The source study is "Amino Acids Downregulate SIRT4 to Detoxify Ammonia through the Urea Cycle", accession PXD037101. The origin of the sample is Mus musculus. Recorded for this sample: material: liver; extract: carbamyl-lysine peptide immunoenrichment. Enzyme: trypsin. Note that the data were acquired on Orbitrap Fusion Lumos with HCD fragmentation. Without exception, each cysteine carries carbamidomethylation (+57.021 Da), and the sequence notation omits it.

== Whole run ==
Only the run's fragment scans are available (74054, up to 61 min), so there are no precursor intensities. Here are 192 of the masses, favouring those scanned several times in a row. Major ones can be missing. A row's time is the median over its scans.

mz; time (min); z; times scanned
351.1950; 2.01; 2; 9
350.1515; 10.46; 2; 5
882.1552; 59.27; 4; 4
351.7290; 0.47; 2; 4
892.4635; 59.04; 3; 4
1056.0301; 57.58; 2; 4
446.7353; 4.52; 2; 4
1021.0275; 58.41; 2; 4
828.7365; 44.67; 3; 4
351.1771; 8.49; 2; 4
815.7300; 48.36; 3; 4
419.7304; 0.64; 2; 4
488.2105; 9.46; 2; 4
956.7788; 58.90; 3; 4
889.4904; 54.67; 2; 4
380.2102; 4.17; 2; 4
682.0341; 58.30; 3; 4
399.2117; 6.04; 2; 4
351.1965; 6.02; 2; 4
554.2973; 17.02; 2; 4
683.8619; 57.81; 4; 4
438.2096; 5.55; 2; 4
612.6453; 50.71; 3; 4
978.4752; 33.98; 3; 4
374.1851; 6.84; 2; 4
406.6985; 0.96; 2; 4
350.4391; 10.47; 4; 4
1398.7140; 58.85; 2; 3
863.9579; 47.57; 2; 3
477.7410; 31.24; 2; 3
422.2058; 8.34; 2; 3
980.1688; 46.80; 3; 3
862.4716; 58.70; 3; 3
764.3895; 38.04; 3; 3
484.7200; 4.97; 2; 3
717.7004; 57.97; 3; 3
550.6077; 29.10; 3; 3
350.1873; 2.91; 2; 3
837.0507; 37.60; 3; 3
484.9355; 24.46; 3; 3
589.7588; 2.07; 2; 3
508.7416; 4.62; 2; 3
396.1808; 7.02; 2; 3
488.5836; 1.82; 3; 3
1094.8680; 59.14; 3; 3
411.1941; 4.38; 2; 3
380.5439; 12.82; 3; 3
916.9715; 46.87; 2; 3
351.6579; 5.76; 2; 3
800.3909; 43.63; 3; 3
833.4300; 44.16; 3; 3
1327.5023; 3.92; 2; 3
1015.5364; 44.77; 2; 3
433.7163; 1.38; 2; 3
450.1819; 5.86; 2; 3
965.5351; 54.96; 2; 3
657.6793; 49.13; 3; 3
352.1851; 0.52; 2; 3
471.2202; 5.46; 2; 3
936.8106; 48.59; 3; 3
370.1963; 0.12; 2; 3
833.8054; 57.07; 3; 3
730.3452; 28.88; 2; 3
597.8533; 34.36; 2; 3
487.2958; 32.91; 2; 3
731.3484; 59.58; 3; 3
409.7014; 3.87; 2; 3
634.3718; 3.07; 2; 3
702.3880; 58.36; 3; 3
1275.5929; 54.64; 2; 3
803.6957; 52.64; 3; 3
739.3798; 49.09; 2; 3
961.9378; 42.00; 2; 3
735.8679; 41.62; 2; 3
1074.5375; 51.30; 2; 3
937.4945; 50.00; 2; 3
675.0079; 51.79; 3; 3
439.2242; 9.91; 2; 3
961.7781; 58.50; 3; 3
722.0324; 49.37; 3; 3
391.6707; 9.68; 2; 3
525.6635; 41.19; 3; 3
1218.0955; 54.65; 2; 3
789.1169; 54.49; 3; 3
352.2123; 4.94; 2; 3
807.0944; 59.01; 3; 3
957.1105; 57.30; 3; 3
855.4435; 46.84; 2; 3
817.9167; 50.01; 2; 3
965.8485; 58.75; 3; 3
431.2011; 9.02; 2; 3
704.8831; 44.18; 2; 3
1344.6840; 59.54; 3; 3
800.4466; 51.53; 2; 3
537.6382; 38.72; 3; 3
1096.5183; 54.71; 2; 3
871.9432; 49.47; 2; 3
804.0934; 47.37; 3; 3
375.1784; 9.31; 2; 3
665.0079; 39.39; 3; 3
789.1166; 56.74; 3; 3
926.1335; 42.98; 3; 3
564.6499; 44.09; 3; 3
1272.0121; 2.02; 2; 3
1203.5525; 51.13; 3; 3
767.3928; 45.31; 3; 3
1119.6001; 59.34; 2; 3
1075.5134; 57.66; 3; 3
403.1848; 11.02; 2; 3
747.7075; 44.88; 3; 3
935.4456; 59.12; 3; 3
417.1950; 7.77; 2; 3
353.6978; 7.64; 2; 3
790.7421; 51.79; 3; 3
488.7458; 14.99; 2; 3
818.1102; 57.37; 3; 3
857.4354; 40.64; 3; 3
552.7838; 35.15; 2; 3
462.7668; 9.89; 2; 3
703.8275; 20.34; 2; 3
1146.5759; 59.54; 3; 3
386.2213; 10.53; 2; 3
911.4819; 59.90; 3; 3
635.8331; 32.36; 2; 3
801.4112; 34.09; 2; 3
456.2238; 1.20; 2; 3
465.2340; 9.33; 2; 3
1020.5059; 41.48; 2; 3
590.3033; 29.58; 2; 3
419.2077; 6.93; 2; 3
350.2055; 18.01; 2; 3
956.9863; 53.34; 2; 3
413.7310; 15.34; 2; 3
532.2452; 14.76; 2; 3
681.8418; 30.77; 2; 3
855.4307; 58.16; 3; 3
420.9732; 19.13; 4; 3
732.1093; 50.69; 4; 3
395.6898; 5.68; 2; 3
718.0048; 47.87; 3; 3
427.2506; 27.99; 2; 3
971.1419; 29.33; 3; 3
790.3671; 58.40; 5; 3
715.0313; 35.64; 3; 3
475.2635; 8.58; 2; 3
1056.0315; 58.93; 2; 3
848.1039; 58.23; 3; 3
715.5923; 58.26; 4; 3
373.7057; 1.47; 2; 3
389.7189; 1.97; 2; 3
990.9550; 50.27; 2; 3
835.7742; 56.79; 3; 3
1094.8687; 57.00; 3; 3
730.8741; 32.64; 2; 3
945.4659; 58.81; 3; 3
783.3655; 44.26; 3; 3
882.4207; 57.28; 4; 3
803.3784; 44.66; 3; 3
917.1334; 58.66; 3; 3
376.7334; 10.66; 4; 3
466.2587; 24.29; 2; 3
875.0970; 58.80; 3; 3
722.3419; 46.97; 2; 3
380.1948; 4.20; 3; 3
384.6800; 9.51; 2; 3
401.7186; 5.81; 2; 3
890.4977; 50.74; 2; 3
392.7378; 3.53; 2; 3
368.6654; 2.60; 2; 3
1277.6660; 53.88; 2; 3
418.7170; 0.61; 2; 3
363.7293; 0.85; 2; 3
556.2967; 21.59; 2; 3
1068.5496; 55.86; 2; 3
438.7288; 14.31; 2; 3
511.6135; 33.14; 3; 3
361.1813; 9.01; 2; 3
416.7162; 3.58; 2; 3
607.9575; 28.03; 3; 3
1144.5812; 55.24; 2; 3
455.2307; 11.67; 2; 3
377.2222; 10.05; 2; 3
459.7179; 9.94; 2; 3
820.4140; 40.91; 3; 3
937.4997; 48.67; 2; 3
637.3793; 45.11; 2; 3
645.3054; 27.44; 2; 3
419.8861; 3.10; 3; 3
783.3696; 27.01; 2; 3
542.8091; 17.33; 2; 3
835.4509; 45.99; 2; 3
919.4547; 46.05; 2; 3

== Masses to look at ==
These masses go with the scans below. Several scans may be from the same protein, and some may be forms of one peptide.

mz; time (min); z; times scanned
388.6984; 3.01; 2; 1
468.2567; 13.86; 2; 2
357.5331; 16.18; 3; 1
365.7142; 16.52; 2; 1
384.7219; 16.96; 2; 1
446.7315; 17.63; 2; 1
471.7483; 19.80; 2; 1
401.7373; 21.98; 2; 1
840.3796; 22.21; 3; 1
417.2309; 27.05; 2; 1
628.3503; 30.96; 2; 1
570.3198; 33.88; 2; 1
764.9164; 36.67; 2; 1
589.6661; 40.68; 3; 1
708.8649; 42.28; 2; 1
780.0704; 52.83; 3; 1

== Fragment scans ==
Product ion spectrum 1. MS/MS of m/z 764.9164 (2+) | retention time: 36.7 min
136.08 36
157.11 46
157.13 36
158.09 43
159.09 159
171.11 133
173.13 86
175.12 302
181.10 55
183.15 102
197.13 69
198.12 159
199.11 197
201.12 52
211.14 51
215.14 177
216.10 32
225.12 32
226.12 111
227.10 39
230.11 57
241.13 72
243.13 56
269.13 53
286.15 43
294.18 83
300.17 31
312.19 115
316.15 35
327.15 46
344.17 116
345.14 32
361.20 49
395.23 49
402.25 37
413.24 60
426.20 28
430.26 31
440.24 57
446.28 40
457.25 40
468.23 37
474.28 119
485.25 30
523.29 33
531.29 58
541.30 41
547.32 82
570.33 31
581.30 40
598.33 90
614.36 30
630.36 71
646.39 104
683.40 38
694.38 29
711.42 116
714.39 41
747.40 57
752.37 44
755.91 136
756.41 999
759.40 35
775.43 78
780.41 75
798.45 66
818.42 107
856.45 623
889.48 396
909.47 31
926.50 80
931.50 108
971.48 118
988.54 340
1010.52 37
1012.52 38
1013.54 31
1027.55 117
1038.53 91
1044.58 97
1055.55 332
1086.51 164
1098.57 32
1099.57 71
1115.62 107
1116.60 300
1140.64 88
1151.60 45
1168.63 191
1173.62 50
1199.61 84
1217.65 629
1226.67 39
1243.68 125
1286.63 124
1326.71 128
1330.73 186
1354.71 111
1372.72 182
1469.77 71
Interpreted peaks: 175.12 is y1; 361.20 is y2; 474.28 is y3; 818.42 is y6; 931.50 is y7; 1044.58 is y8; 1115.62 is y9; 1243.68 is y10; 1372.72 is y11; 286.15 is b2; 485.25 is b4; 598.33 is b5; 711.42 is b6; 798.45 is b7; 926.50 is b8; 1055.55 is b9; 1168.63 is b10; 1354.71 is b11; 157.11 is y1-H2O; 158.09 is y1-NH3; 344.17 is y2-NH3; 457.25 is y3-NH3; 1027.55 is y8-NH3; 269.13 is b2-NH3; 581.30 is b5-NH3; 694.38 is b6-NH3; 1038.53 is b9-NH3; 1151.60 is b10-NH3; 1140.64 is a10; 1326.71 is a11; 755.91 is p-H2O++; 756.41 is p-NH3++; 159.09 is Imm-W
Hits: {"REQALLSQELWR": "99%"}
Source protein: Hydroxyproline dehydrogenase (Prodh2, Q8VCZ9)

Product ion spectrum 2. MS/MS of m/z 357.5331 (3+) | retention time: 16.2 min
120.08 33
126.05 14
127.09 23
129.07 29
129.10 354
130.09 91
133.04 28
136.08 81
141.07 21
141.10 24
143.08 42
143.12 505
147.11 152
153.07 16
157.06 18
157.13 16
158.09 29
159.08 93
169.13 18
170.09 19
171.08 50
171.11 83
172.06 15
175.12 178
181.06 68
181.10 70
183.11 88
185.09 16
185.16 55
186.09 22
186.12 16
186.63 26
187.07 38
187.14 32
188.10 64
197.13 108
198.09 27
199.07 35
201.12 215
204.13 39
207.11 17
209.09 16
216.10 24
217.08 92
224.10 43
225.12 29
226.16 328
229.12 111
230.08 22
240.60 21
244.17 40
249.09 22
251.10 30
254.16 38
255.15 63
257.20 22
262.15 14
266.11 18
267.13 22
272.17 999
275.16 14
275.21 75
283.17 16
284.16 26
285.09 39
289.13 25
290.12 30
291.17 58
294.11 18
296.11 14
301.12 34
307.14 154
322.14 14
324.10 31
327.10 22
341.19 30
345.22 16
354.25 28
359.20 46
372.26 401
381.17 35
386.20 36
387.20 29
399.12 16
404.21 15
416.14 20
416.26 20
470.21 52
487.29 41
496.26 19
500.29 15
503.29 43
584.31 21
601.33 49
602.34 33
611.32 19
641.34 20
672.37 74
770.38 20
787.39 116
Interpreted peaks: 147.11 is y1; 275.21 is y2; 372.26 is y3; 186.63 is y3++; 487.29 is y4; 601.33 is y5; 672.37 is y6; 787.39 is y7; 171.11 is b2; 584.31 is b6; 129.10 is y1-H2O; 130.09 is y1-NH3; 257.20 is y2-H2O; 354.25 is y3-H2O; 770.38 is y7-NH3; 143.12 is a2; 301.12 is int(DAN); 416.14 is int(DAND)
Hits: {"AVLDANDPKK": "99%"}
Source protein: Sterol-4-alpha-carboxylate 3-dehydrogenase, decarboxylating (Nsdhl, Q9R1J0)

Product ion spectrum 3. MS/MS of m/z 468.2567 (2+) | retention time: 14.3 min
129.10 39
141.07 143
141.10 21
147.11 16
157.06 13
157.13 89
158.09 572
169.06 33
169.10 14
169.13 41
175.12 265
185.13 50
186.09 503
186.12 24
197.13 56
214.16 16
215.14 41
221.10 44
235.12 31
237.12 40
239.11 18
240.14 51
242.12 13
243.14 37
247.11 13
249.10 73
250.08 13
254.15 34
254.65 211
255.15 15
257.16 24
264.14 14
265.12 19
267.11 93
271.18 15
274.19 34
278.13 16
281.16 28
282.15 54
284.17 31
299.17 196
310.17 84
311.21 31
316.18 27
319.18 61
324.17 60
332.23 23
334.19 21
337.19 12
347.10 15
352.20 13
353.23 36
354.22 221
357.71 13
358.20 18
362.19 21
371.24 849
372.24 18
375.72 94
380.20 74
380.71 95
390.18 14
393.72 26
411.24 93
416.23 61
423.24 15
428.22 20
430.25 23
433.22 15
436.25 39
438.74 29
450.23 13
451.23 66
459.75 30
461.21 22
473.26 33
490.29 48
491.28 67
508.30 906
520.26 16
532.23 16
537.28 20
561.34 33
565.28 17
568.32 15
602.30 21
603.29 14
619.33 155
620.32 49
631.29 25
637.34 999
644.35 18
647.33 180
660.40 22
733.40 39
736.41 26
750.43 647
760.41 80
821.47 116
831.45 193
Interpreted peaks: 175.12 is y1; 274.19 is y2; 371.24 is y3; 508.30 is y4; 254.65 is y4++; 637.34 is y5; 319.18 is y5++; 750.43 is y6; 375.72 is y6++; 821.47 is y7; 411.24 is y7++; 186.09 is b2; 299.17 is b3; 428.22 is b4; 565.28 is b5; 257.16 is y2-NH3; 353.23 is y3-H2O; 354.22 is y3-NH3; 490.29 is y4-H2O; 491.28 is y4-NH3; 619.33 is y5-H2O; 620.32 is y5-NH3; 310.17 is y5-H2O++; 733.40 is y6-NH3; 169.06 is b2-NH3; 281.16 is b3-H2O; 282.15 is b3-NH3; 158.09 is a2; 271.18 is a3; 537.28 is a5; 459.75 is p-NH3++; 157.13 is int(AI-CO); 169.13 is int(PV-CO); 185.13 is int(AI); 197.13 is int(PV); 215.14 is int(IE-CO); 235.12 is int(HP); 239.11 is int(EH-CO); 243.14 is int(IE); 249.10 is int(EH-H2O); 267.11 is int(EH); 334.19 is int(HPV); 362.19 is int(IEH-H2O); 380.20 is int(IEH); 451.23 is int(AIEH)
Hits: {"NAIEHPVR": "99%"}
Source protein: Transmembrane 9 superfamily member 2 (Tm9sf2, P58021)

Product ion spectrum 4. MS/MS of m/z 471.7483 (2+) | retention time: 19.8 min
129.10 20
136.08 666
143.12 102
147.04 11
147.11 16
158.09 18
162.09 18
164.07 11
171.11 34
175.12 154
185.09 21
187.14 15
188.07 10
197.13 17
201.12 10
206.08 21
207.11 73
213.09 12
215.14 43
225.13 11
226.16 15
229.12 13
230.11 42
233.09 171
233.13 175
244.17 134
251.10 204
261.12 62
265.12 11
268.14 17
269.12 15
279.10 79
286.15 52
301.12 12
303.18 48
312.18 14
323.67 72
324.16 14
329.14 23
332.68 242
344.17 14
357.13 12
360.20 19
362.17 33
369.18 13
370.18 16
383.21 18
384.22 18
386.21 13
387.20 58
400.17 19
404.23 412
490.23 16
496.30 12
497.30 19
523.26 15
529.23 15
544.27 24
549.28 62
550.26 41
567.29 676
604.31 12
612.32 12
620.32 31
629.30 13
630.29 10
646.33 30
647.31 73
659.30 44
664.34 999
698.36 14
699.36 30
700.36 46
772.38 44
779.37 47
Against scan 2, the neutral mass is about 128.10 Da lighter. The peaks in common include that scan's b2 and y1. Shifted by that mass: scan 2's y3 to 244.17 (y2 here), y6 to 544.27 (y5 here), y7 to 659.30 (y6 here).
Interpreted peaks: 147.11 is y1; 244.17 is y2; 544.27 is y5; 659.30 is y6; 772.38 is y7; 171.11 is b2; 129.10 is y1-H2O; 226.16 is y2-H2O; 143.12 is a2
Hits: {"AVLDANDPK": "98%"}
Source protein: Sterol-4-alpha-carboxylate 3-dehydrogenase, decarboxylating (Nsdhl, Q9R1J0)
Probable co-eluting peptide: YDPYTQR, charge 2, m/z 471.72; its peaks: 175.12 is y1; 279.10 is b2; 303.18 is y2; 404.23 is y3; 567.29 is y4; 664.34 is y5; 779.37 is y6

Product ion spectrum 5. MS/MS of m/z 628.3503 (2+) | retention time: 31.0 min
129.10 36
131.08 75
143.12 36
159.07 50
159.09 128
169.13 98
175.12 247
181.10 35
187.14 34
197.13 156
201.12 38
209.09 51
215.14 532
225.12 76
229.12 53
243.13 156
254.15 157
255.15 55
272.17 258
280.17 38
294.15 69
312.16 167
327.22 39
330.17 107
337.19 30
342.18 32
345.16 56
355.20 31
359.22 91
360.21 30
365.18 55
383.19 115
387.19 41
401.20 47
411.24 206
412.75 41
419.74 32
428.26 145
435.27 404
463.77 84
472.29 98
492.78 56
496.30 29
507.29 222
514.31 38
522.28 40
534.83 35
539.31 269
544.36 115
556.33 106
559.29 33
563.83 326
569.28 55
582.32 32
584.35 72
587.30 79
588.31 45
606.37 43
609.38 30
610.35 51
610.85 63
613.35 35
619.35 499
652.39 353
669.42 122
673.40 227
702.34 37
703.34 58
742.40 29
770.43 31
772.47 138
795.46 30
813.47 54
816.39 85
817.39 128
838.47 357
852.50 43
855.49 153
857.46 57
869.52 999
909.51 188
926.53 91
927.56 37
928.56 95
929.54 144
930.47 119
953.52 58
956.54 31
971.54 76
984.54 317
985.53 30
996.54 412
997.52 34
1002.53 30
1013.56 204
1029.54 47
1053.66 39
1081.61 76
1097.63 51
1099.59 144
Interpreted peaks: 175.12 is y1; 272.17 is y2; 556.33 is y4; 669.42 is y5; 855.49 is y6; 926.53 is y7; 463.77 is y7++; 1013.56 is y8; 507.29 is y8++; 563.83 is y9++; 243.13 is b2; 330.17 is b3; 401.20 is b4; 255.15 is y2-NH3; 539.31 is y4-NH3; 652.39 is y5-NH3; 838.47 is y6-NH3; 419.74 is y6-NH3++; 909.51 is y7-NH3; 996.54 is y8-NH3; 225.12 is b2-H2O; 312.16 is b3-H2O; 383.19 is b4-H2O; 569.28 is b5-H2O; 215.14 is a2; 619.35 is p-H2O++; 131.08 is int(SA-CO); 159.07 is int(SA); 201.12 is int(LS); 345.16 is int(SAW); 159.09 is Imm-W
Hits: {"ELSAWIQRPR": "99%"}
Source protein: Hydroxyproline dehydrogenase (Prodh2, Q8VCZ9)

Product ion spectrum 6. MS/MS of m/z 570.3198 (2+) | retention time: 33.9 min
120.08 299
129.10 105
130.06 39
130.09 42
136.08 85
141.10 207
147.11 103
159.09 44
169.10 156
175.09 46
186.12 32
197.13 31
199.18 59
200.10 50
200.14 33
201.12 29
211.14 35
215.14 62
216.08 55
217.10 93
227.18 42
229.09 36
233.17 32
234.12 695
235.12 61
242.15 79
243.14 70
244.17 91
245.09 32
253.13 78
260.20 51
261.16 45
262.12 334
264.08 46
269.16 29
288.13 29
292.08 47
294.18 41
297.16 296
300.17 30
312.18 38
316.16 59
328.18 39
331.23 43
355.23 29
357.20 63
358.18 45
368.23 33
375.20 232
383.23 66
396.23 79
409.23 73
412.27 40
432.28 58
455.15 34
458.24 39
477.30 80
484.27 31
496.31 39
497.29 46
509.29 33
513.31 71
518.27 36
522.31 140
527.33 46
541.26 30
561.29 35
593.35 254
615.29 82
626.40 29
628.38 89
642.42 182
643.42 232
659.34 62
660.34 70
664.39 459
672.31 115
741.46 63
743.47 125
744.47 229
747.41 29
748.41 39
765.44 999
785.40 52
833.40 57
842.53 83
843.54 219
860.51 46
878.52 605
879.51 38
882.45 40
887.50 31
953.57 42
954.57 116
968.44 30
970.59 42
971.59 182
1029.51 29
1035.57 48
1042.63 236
Interpreted peaks: 253.13 is y2; 409.23 is y3; 522.31 is y4; 593.35 is y5; 664.39 is y6; 765.44 is y7; 383.23 is y7++; 878.52 is y8; 262.12 is b2; 375.20 is b3; 748.41 is y7-NH3; 860.51 is y8-H2O; 245.09 is b2-NH3; 357.20 is b3-H2O; 358.18 is b3-NH3; 458.24 is b4-H2O; 484.27 is b9-NH3++; 234.12 is a2; 197.13 is int(LT-H2O); 215.14 is int(LT); 412.27 is int(AAIR); 120.08 is Imm-F
Hits: {"NFLTAAIRPH": "99%"}
Source protein: Sterol-4-alpha-carboxylate 3-dehydrogenase, decarboxylating (Nsdhl, Q9R1J0)

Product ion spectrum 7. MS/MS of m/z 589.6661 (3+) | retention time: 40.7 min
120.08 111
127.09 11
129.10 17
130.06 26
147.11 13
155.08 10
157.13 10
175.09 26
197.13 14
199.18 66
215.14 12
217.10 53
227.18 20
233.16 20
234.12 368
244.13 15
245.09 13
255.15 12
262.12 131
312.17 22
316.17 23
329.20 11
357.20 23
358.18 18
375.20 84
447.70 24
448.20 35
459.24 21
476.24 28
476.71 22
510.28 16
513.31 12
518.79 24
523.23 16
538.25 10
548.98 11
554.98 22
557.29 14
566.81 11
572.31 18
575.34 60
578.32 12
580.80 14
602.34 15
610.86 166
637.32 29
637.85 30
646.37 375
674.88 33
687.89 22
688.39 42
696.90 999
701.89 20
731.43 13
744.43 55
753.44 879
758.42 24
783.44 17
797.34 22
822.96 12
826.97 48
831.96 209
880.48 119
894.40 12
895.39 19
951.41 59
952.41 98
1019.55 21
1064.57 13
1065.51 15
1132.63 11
Against scan 6, the neutral mass is about 627.35 Da heavier. The peaks in common include that scan's b2 and b3. Shifted by that mass, divided by the ion's charge: scan 6's y2 to 880.48 (y8 here), y7++ to 696.90 (y13++ here).
Interpreted peaks: 646.37 is y6; 880.48 is y8; 518.79 is y9++; 575.34 is y10++; 610.86 is y11++; 696.90 is y13++; 753.44 is y14++; 826.97 is y15++; 262.12 is b2; 375.20 is b3; 255.15 is y2-NH3; 312.17 is y3-NH3; 459.24 is y4-NH3; 1019.55 is y9-NH3; 510.28 is y9-NH3++; 602.34 is y11-NH3++; 687.89 is y13-H2O++; 688.39 is y13-NH3++; 744.43 is y14-H2O++; 245.09 is b2-NH3; 358.18 is b3-NH3; 637.85 is b12-NH3++; 234.12 is a2; 127.09 is int(GP-CO); 155.08 is int(GP); 197.13 is int(LT-H2O); 215.14 is int(LT); 244.13 is int(TAA); 120.08 is Imm-F
Hits: {"NFLTAAIRPHGIFGPR": "99%"}
Source protein: Sterol-4-alpha-carboxylate 3-dehydrogenase, decarboxylating (Nsdhl, Q9R1J0)

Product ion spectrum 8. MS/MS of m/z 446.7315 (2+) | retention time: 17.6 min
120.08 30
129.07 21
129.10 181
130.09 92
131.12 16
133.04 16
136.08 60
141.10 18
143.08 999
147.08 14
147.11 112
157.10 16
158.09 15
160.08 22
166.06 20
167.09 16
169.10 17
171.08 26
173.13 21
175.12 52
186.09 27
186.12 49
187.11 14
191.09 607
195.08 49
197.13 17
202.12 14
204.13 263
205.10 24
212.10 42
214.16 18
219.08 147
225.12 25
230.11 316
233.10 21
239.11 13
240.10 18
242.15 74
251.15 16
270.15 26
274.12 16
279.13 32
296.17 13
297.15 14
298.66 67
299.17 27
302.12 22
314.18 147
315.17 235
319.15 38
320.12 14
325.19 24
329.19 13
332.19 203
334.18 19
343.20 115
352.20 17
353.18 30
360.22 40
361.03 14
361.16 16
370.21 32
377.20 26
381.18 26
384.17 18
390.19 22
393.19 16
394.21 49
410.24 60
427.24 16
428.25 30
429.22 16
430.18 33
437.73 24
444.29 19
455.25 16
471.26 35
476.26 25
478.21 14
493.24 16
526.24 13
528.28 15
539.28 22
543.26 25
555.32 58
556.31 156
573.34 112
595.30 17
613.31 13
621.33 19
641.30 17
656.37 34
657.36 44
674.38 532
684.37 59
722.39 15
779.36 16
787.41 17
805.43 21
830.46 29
Interpreted peaks: 147.11 is y1; 204.13 is y2; 332.19 is y3; 573.34 is y5; 674.38 is y6; 219.08 is b2; 320.12 is b3; 129.10 is y1-H2O; 130.09 is y1-NH3; 186.12 is y2-H2O; 187.11 is y2-NH3; 314.18 is y3-H2O; 315.17 is y3-NH3; 428.25 is y4-NH3; 556.31 is y5-NH3; 656.37 is y6-H2O; 657.36 is y6-NH3; 787.41 is y7-H2O; 394.21 is y7-H2O++; 302.12 is b3-H2O; 430.18 is b4-H2O; 543.26 is b5-H2O; 191.09 is a2; 437.73 is p-H2O++; 158.09 is int(QG-CO); 186.09 is int(QG); 202.12 is int(TQ-CO); 205.10 is int(MT-CO); 212.10 is int(TQ-H2O); 214.16 is int(QL-CO); 230.11 is int(TQ); 233.10 is int(MT); 242.15 is int(QL); 299.17 is int(LQG); 325.19 is int(TQL-H2O); 343.20 is int(TQL); 361.16 is int(MTQ); 370.21 is int(QLQ); 471.26 is int(TQLQ)
Hits: {"SMTQLQGK": "99%"}
Source protein: Hydroxyproline dehydrogenase (Prodh2, Q8VCZ9)

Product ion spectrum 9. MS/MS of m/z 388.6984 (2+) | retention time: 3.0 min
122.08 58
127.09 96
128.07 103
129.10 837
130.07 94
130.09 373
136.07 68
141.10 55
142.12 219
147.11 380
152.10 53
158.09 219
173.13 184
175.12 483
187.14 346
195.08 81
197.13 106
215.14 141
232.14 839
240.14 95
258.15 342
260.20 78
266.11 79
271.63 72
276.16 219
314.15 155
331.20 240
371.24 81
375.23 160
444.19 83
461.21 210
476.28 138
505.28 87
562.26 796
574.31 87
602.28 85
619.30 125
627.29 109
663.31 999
Interpreted peaks: 175.12 is y1; 232.14 is y2; 461.21 is y4; 562.26 is y5; 663.31 is y6; 215.14 is b2; 602.28 is b6; 158.09 is y1-NH3; 197.13 is b2-H2O; 187.14 is a2
Hits: {"ITTNDGR": "95%"}
Source protein: Deubiquitinating protein VCPIP1 (Vcpip1, Q8CDG3)

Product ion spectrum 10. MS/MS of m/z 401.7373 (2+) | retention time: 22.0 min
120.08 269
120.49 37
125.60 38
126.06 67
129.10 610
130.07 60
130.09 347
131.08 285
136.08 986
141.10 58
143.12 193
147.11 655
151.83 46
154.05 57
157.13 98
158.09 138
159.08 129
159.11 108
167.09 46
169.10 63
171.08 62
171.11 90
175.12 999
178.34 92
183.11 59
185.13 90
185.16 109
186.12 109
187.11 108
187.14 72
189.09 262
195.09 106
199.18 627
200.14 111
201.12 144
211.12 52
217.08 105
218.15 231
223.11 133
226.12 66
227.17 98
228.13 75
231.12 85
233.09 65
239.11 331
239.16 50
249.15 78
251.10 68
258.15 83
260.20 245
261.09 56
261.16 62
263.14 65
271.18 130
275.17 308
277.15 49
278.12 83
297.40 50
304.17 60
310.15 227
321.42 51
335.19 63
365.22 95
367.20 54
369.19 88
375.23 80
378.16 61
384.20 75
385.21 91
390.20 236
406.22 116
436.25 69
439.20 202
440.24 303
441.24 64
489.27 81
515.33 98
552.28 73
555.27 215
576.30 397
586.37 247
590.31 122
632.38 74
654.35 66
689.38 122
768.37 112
Interpreted peaks: 147.11 is y1; 218.15 is y2; 275.17 is y3; 390.20 is y4; 489.27 is y5; 576.30 is y6; 689.38 is y7; 227.17 is b2; 129.10 is y1-H2O; 130.09 is y1-NH3; 200.14 is y2-H2O; 201.12 is y2-NH3; 258.15 is y3-NH3; 199.18 is a2
Hits: {"IISVDGAK": "99%"}
Source protein: Homer protein homolog 2 (Homer2, Q9QWW1)

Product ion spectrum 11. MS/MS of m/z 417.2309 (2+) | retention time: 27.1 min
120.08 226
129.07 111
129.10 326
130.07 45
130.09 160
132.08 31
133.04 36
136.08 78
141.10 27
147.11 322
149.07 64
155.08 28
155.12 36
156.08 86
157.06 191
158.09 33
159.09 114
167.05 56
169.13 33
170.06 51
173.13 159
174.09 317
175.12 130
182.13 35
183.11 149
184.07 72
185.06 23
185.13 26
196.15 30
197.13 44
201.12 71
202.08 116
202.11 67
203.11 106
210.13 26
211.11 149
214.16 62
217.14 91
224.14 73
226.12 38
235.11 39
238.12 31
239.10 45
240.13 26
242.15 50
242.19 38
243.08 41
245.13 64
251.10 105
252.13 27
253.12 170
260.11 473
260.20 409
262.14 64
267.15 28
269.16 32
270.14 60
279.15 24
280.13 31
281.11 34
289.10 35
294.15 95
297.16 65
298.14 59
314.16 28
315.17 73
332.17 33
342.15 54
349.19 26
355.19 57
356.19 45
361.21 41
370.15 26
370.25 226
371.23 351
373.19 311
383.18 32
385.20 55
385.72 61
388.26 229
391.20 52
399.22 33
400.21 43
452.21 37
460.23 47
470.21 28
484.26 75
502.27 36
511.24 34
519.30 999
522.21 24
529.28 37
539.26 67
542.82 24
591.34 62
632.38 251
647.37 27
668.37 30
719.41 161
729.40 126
Interpreted peaks: 147.11 is y1; 260.20 is y2; 388.26 is y3; 519.30 is y4; 632.38 is y5; 719.41 is y6; 202.08 is b2; 315.17 is b3; 129.10 is y1-H2O; 130.09 is y1-NH3; 370.25 is y3-H2O; 371.23 is y3-NH3; 502.27 is y4-NH3; 184.07 is b2-H2O; 185.06 is b2-NH3; 297.16 is b3-H2O; 298.14 is b3-NH3; 174.09 is a2; 314.16 is int(SLM-H2O); 332.17 is int(SLM); 373.19 is int(LMQ); 460.23 is int(SLMQ)
Hits: {"NSLMQLK": "99%"}
Source protein: Hydroxyproline dehydrogenase (Prodh2, Q8VCZ9)

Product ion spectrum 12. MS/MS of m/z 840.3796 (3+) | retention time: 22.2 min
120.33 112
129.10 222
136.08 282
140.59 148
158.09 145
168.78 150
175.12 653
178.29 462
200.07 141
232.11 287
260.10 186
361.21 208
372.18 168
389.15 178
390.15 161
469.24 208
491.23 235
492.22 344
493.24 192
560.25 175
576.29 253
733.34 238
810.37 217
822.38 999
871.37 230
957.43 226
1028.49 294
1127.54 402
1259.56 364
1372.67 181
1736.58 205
Interpreted peaks: 175.12 is y1; 361.21 is y3; 733.34 is y6; 957.43 is y8; 1028.49 is y9; 1127.54 is y10; 260.10 is b2; 1259.56 is b11; 158.09 is y1-NH3; 232.11 is a2
Hits: {"CVSNHGPPCHLMVASHNEESVR with an M+2 precursor": "90%"}
Source protein: Hydroxyproline dehydrogenase (Prodh2, Q8VCZ9)

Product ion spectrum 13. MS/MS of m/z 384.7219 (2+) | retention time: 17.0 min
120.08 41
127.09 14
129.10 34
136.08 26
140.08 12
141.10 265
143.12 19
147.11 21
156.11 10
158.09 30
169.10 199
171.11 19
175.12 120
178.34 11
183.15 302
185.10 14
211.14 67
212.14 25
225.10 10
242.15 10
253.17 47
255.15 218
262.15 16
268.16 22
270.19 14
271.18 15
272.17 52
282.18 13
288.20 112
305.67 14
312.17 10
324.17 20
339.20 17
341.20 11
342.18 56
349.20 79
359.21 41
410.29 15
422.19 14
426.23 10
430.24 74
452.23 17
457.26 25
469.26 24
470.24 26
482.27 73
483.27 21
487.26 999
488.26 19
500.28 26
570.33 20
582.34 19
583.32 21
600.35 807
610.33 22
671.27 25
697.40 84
Interpreted peaks: 175.12 is y1; 272.17 is y2; 359.21 is y3; 430.24 is y4; 487.26 is y5; 600.35 is y6; 697.40 is y7; 349.20 is y7++; 169.10 is b2; 282.18 is b3; 339.20 is b4; 158.09 is y1-NH3; 255.15 is y2-NH3; 341.20 is y3-H2O; 342.18 is y3-NH3; 469.26 is y5-H2O; 470.24 is y5-NH3; 582.34 is y6-H2O; 583.32 is y6-NH3; 141.10 is a2; 143.12 is int(LG-CO); 171.11 is int(LG); 183.15 is int(PL-CO); 211.14 is int(PL); 268.16 is int(PLG)
Hits: {"APLGASPR": "99%"}
Source protein: Phosphomevalonate kinase (Pmvk, Q9D1G2)

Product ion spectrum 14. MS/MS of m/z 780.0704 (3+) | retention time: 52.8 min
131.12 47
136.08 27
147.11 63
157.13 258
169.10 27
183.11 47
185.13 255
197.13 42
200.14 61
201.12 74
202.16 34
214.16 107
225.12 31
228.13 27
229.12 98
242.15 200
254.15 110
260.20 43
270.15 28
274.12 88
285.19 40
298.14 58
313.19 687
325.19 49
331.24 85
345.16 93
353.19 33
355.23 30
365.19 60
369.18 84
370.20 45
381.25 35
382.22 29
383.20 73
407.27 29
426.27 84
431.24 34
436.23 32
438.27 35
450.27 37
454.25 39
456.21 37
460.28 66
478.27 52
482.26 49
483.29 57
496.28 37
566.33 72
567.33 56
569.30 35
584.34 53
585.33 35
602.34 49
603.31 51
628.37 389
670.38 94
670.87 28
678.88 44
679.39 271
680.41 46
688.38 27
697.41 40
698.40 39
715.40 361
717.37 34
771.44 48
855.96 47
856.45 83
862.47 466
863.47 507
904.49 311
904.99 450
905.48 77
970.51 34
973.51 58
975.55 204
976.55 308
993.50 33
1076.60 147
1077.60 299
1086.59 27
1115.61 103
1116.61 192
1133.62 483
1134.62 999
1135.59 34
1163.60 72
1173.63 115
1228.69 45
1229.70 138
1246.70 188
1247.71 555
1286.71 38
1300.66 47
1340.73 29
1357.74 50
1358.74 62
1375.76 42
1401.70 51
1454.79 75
Interpreted peaks: 993.50 is y8; 1163.60 is y10; 1300.66 is y11; 1401.70 is y12; 855.96 is y15++; 904.49 is y16++; 274.12 is b2; 345.16 is b3; 904.99 is y16++ iso1
Hits: {"LCAWPPLVTHGLAFQAWSQR": "90%"}
Source protein: Hydroxyproline dehydrogenase (Prodh2, Q8VCZ9)
Probable co-eluting peptide: ALQLGTLFSPAEALK, charge 2, m/z 779.95; its peaks: 147.11 is y1; 185.13 is b2; 260.20 is y2; 313.19 is b3; 331.24 is y3; 426.27 is b4; 460.28 is y4; 584.34 is b6; 628.37 is y6; 715.40 is y7; 862.47 is y8; 975.55 is y9; 1076.60 is y10; 1133.62 is y11

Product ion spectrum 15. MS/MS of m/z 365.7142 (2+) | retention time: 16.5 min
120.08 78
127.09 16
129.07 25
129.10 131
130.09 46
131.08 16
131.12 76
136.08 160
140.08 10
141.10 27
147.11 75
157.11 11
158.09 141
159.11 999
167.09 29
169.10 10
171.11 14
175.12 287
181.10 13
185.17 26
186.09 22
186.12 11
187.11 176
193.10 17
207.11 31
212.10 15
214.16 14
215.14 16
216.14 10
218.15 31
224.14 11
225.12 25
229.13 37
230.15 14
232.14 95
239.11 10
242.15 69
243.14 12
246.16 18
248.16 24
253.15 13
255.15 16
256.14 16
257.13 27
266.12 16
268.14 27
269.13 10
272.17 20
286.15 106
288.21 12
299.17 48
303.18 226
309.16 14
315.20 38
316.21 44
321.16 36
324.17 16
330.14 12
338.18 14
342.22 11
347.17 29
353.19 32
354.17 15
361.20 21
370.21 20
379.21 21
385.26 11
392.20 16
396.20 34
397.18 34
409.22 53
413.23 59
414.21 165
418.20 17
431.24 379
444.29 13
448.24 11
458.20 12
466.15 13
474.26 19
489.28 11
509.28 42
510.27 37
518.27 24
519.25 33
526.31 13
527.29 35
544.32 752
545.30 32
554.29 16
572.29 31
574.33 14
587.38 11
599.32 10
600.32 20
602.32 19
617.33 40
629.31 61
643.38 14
Interpreted peaks: 175.12 is y1; 246.16 is y2; 303.18 is y3; 431.24 is y4; 544.32 is y5; 187.11 is b2; 158.09 is y1-NH3; 229.13 is y2-NH3; 286.15 is y3-NH3; 413.23 is y4-H2O; 414.21 is y4-NH3; 527.29 is y5-NH3; 169.10 is b2-H2O; 159.11 is a2; 129.07 is int(GA); 186.09 is int(QG); 242.15 is int(LQ); 257.13 is int(QGA); 299.17 is int(LQG); 370.21 is int(LQGA)
Hits: {"SVLQGAR": "99%"}
Source protein: Hydroxyproline dehydrogenase (Prodh2, Q8VCZ9)

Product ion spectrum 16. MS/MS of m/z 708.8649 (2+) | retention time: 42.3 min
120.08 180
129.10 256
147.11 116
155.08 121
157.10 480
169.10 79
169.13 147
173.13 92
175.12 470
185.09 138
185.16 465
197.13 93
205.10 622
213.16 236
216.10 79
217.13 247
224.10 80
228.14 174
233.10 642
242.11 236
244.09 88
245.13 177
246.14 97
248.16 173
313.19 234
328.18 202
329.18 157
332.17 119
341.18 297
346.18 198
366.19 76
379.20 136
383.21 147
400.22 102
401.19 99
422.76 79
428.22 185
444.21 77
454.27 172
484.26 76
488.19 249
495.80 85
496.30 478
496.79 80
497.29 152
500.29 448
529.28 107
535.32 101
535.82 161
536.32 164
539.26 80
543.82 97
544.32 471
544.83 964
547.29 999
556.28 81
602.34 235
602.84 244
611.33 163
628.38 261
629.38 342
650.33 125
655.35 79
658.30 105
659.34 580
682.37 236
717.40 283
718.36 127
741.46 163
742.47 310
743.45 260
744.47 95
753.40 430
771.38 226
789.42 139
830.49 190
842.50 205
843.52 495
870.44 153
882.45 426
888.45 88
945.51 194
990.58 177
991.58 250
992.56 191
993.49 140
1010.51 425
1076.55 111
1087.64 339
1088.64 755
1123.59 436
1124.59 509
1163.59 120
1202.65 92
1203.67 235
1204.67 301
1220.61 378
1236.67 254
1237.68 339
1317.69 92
Interpreted peaks: 147.11 is y1; 248.16 is y2; 379.20 is y3; 547.29 is y5; 717.40 is y7; 830.49 is y8; 945.51 is y9; 1076.55 is y10; 1163.59 is y11; 1220.61 is y12; 659.34 is y13++; 197.13 is b2; 341.18 is b4; 870.44 is b9; 129.10 is y1-H2O; 529.28 is y5-H2O; 650.33 is y13-H2O++; 169.13 is a2; 313.19 is a4
Hits: {"VPGSMDLGIPAMTK": "99%"}
Source protein: Group XIIB secretory phospholipase A2-like protein (Pla2g12b, Q99P27)

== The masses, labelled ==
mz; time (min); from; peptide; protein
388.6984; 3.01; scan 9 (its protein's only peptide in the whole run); ITTNDGR; Vcpip1 (rests on one peptide)
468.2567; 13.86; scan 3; NAIEHPVR; Tm9sf2
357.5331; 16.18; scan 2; AVLDANDPKK; Nsdhl
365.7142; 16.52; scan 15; SVLQGAR; Prodh2
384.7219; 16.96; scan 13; APLGASPR; Pmvk
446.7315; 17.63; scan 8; SMTQLQGK; Prodh2
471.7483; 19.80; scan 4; AVLDANDPK; Nsdhl
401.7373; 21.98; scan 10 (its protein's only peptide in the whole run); IISVDGAK; Homer2 (rests on one peptide)
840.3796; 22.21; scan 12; CVSNHGPPCHLMVASHNEESVR with an M+2 precursor; Prodh2
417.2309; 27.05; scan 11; NSLMQLK; Prodh2
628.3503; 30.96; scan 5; ELSAWIQRPR; Prodh2
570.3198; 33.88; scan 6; NFLTAAIRPH; Nsdhl
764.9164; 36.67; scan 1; REQALLSQELWR; Prodh2
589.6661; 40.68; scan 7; NFLTAAIRPHGIFGPR; Nsdhl
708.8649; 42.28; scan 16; VPGSMDLGIPAMTK; Pla2g12b
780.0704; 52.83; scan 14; LCAWPPLVTHGLAFQAWSQR; Prodh2

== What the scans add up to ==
- Scans 1, 5, 8, 11, 12, 14 and 15: 7 peptides of Hydroxyproline dehydrogenase (Prodh2, Q8VCZ9). These scans cover residues 46-65, 154-160, 172-181, 313-320, 345-366 and 431-449 of its 456 residues.
- Scans 2, 4, 6 and 7: 4 peptides of Sterol-4-alpha-carboxylate 3-dehydrogenase, decarboxylating (Nsdhl, Q9R1J0). These scans cover residues 171-196 of its 362 residues.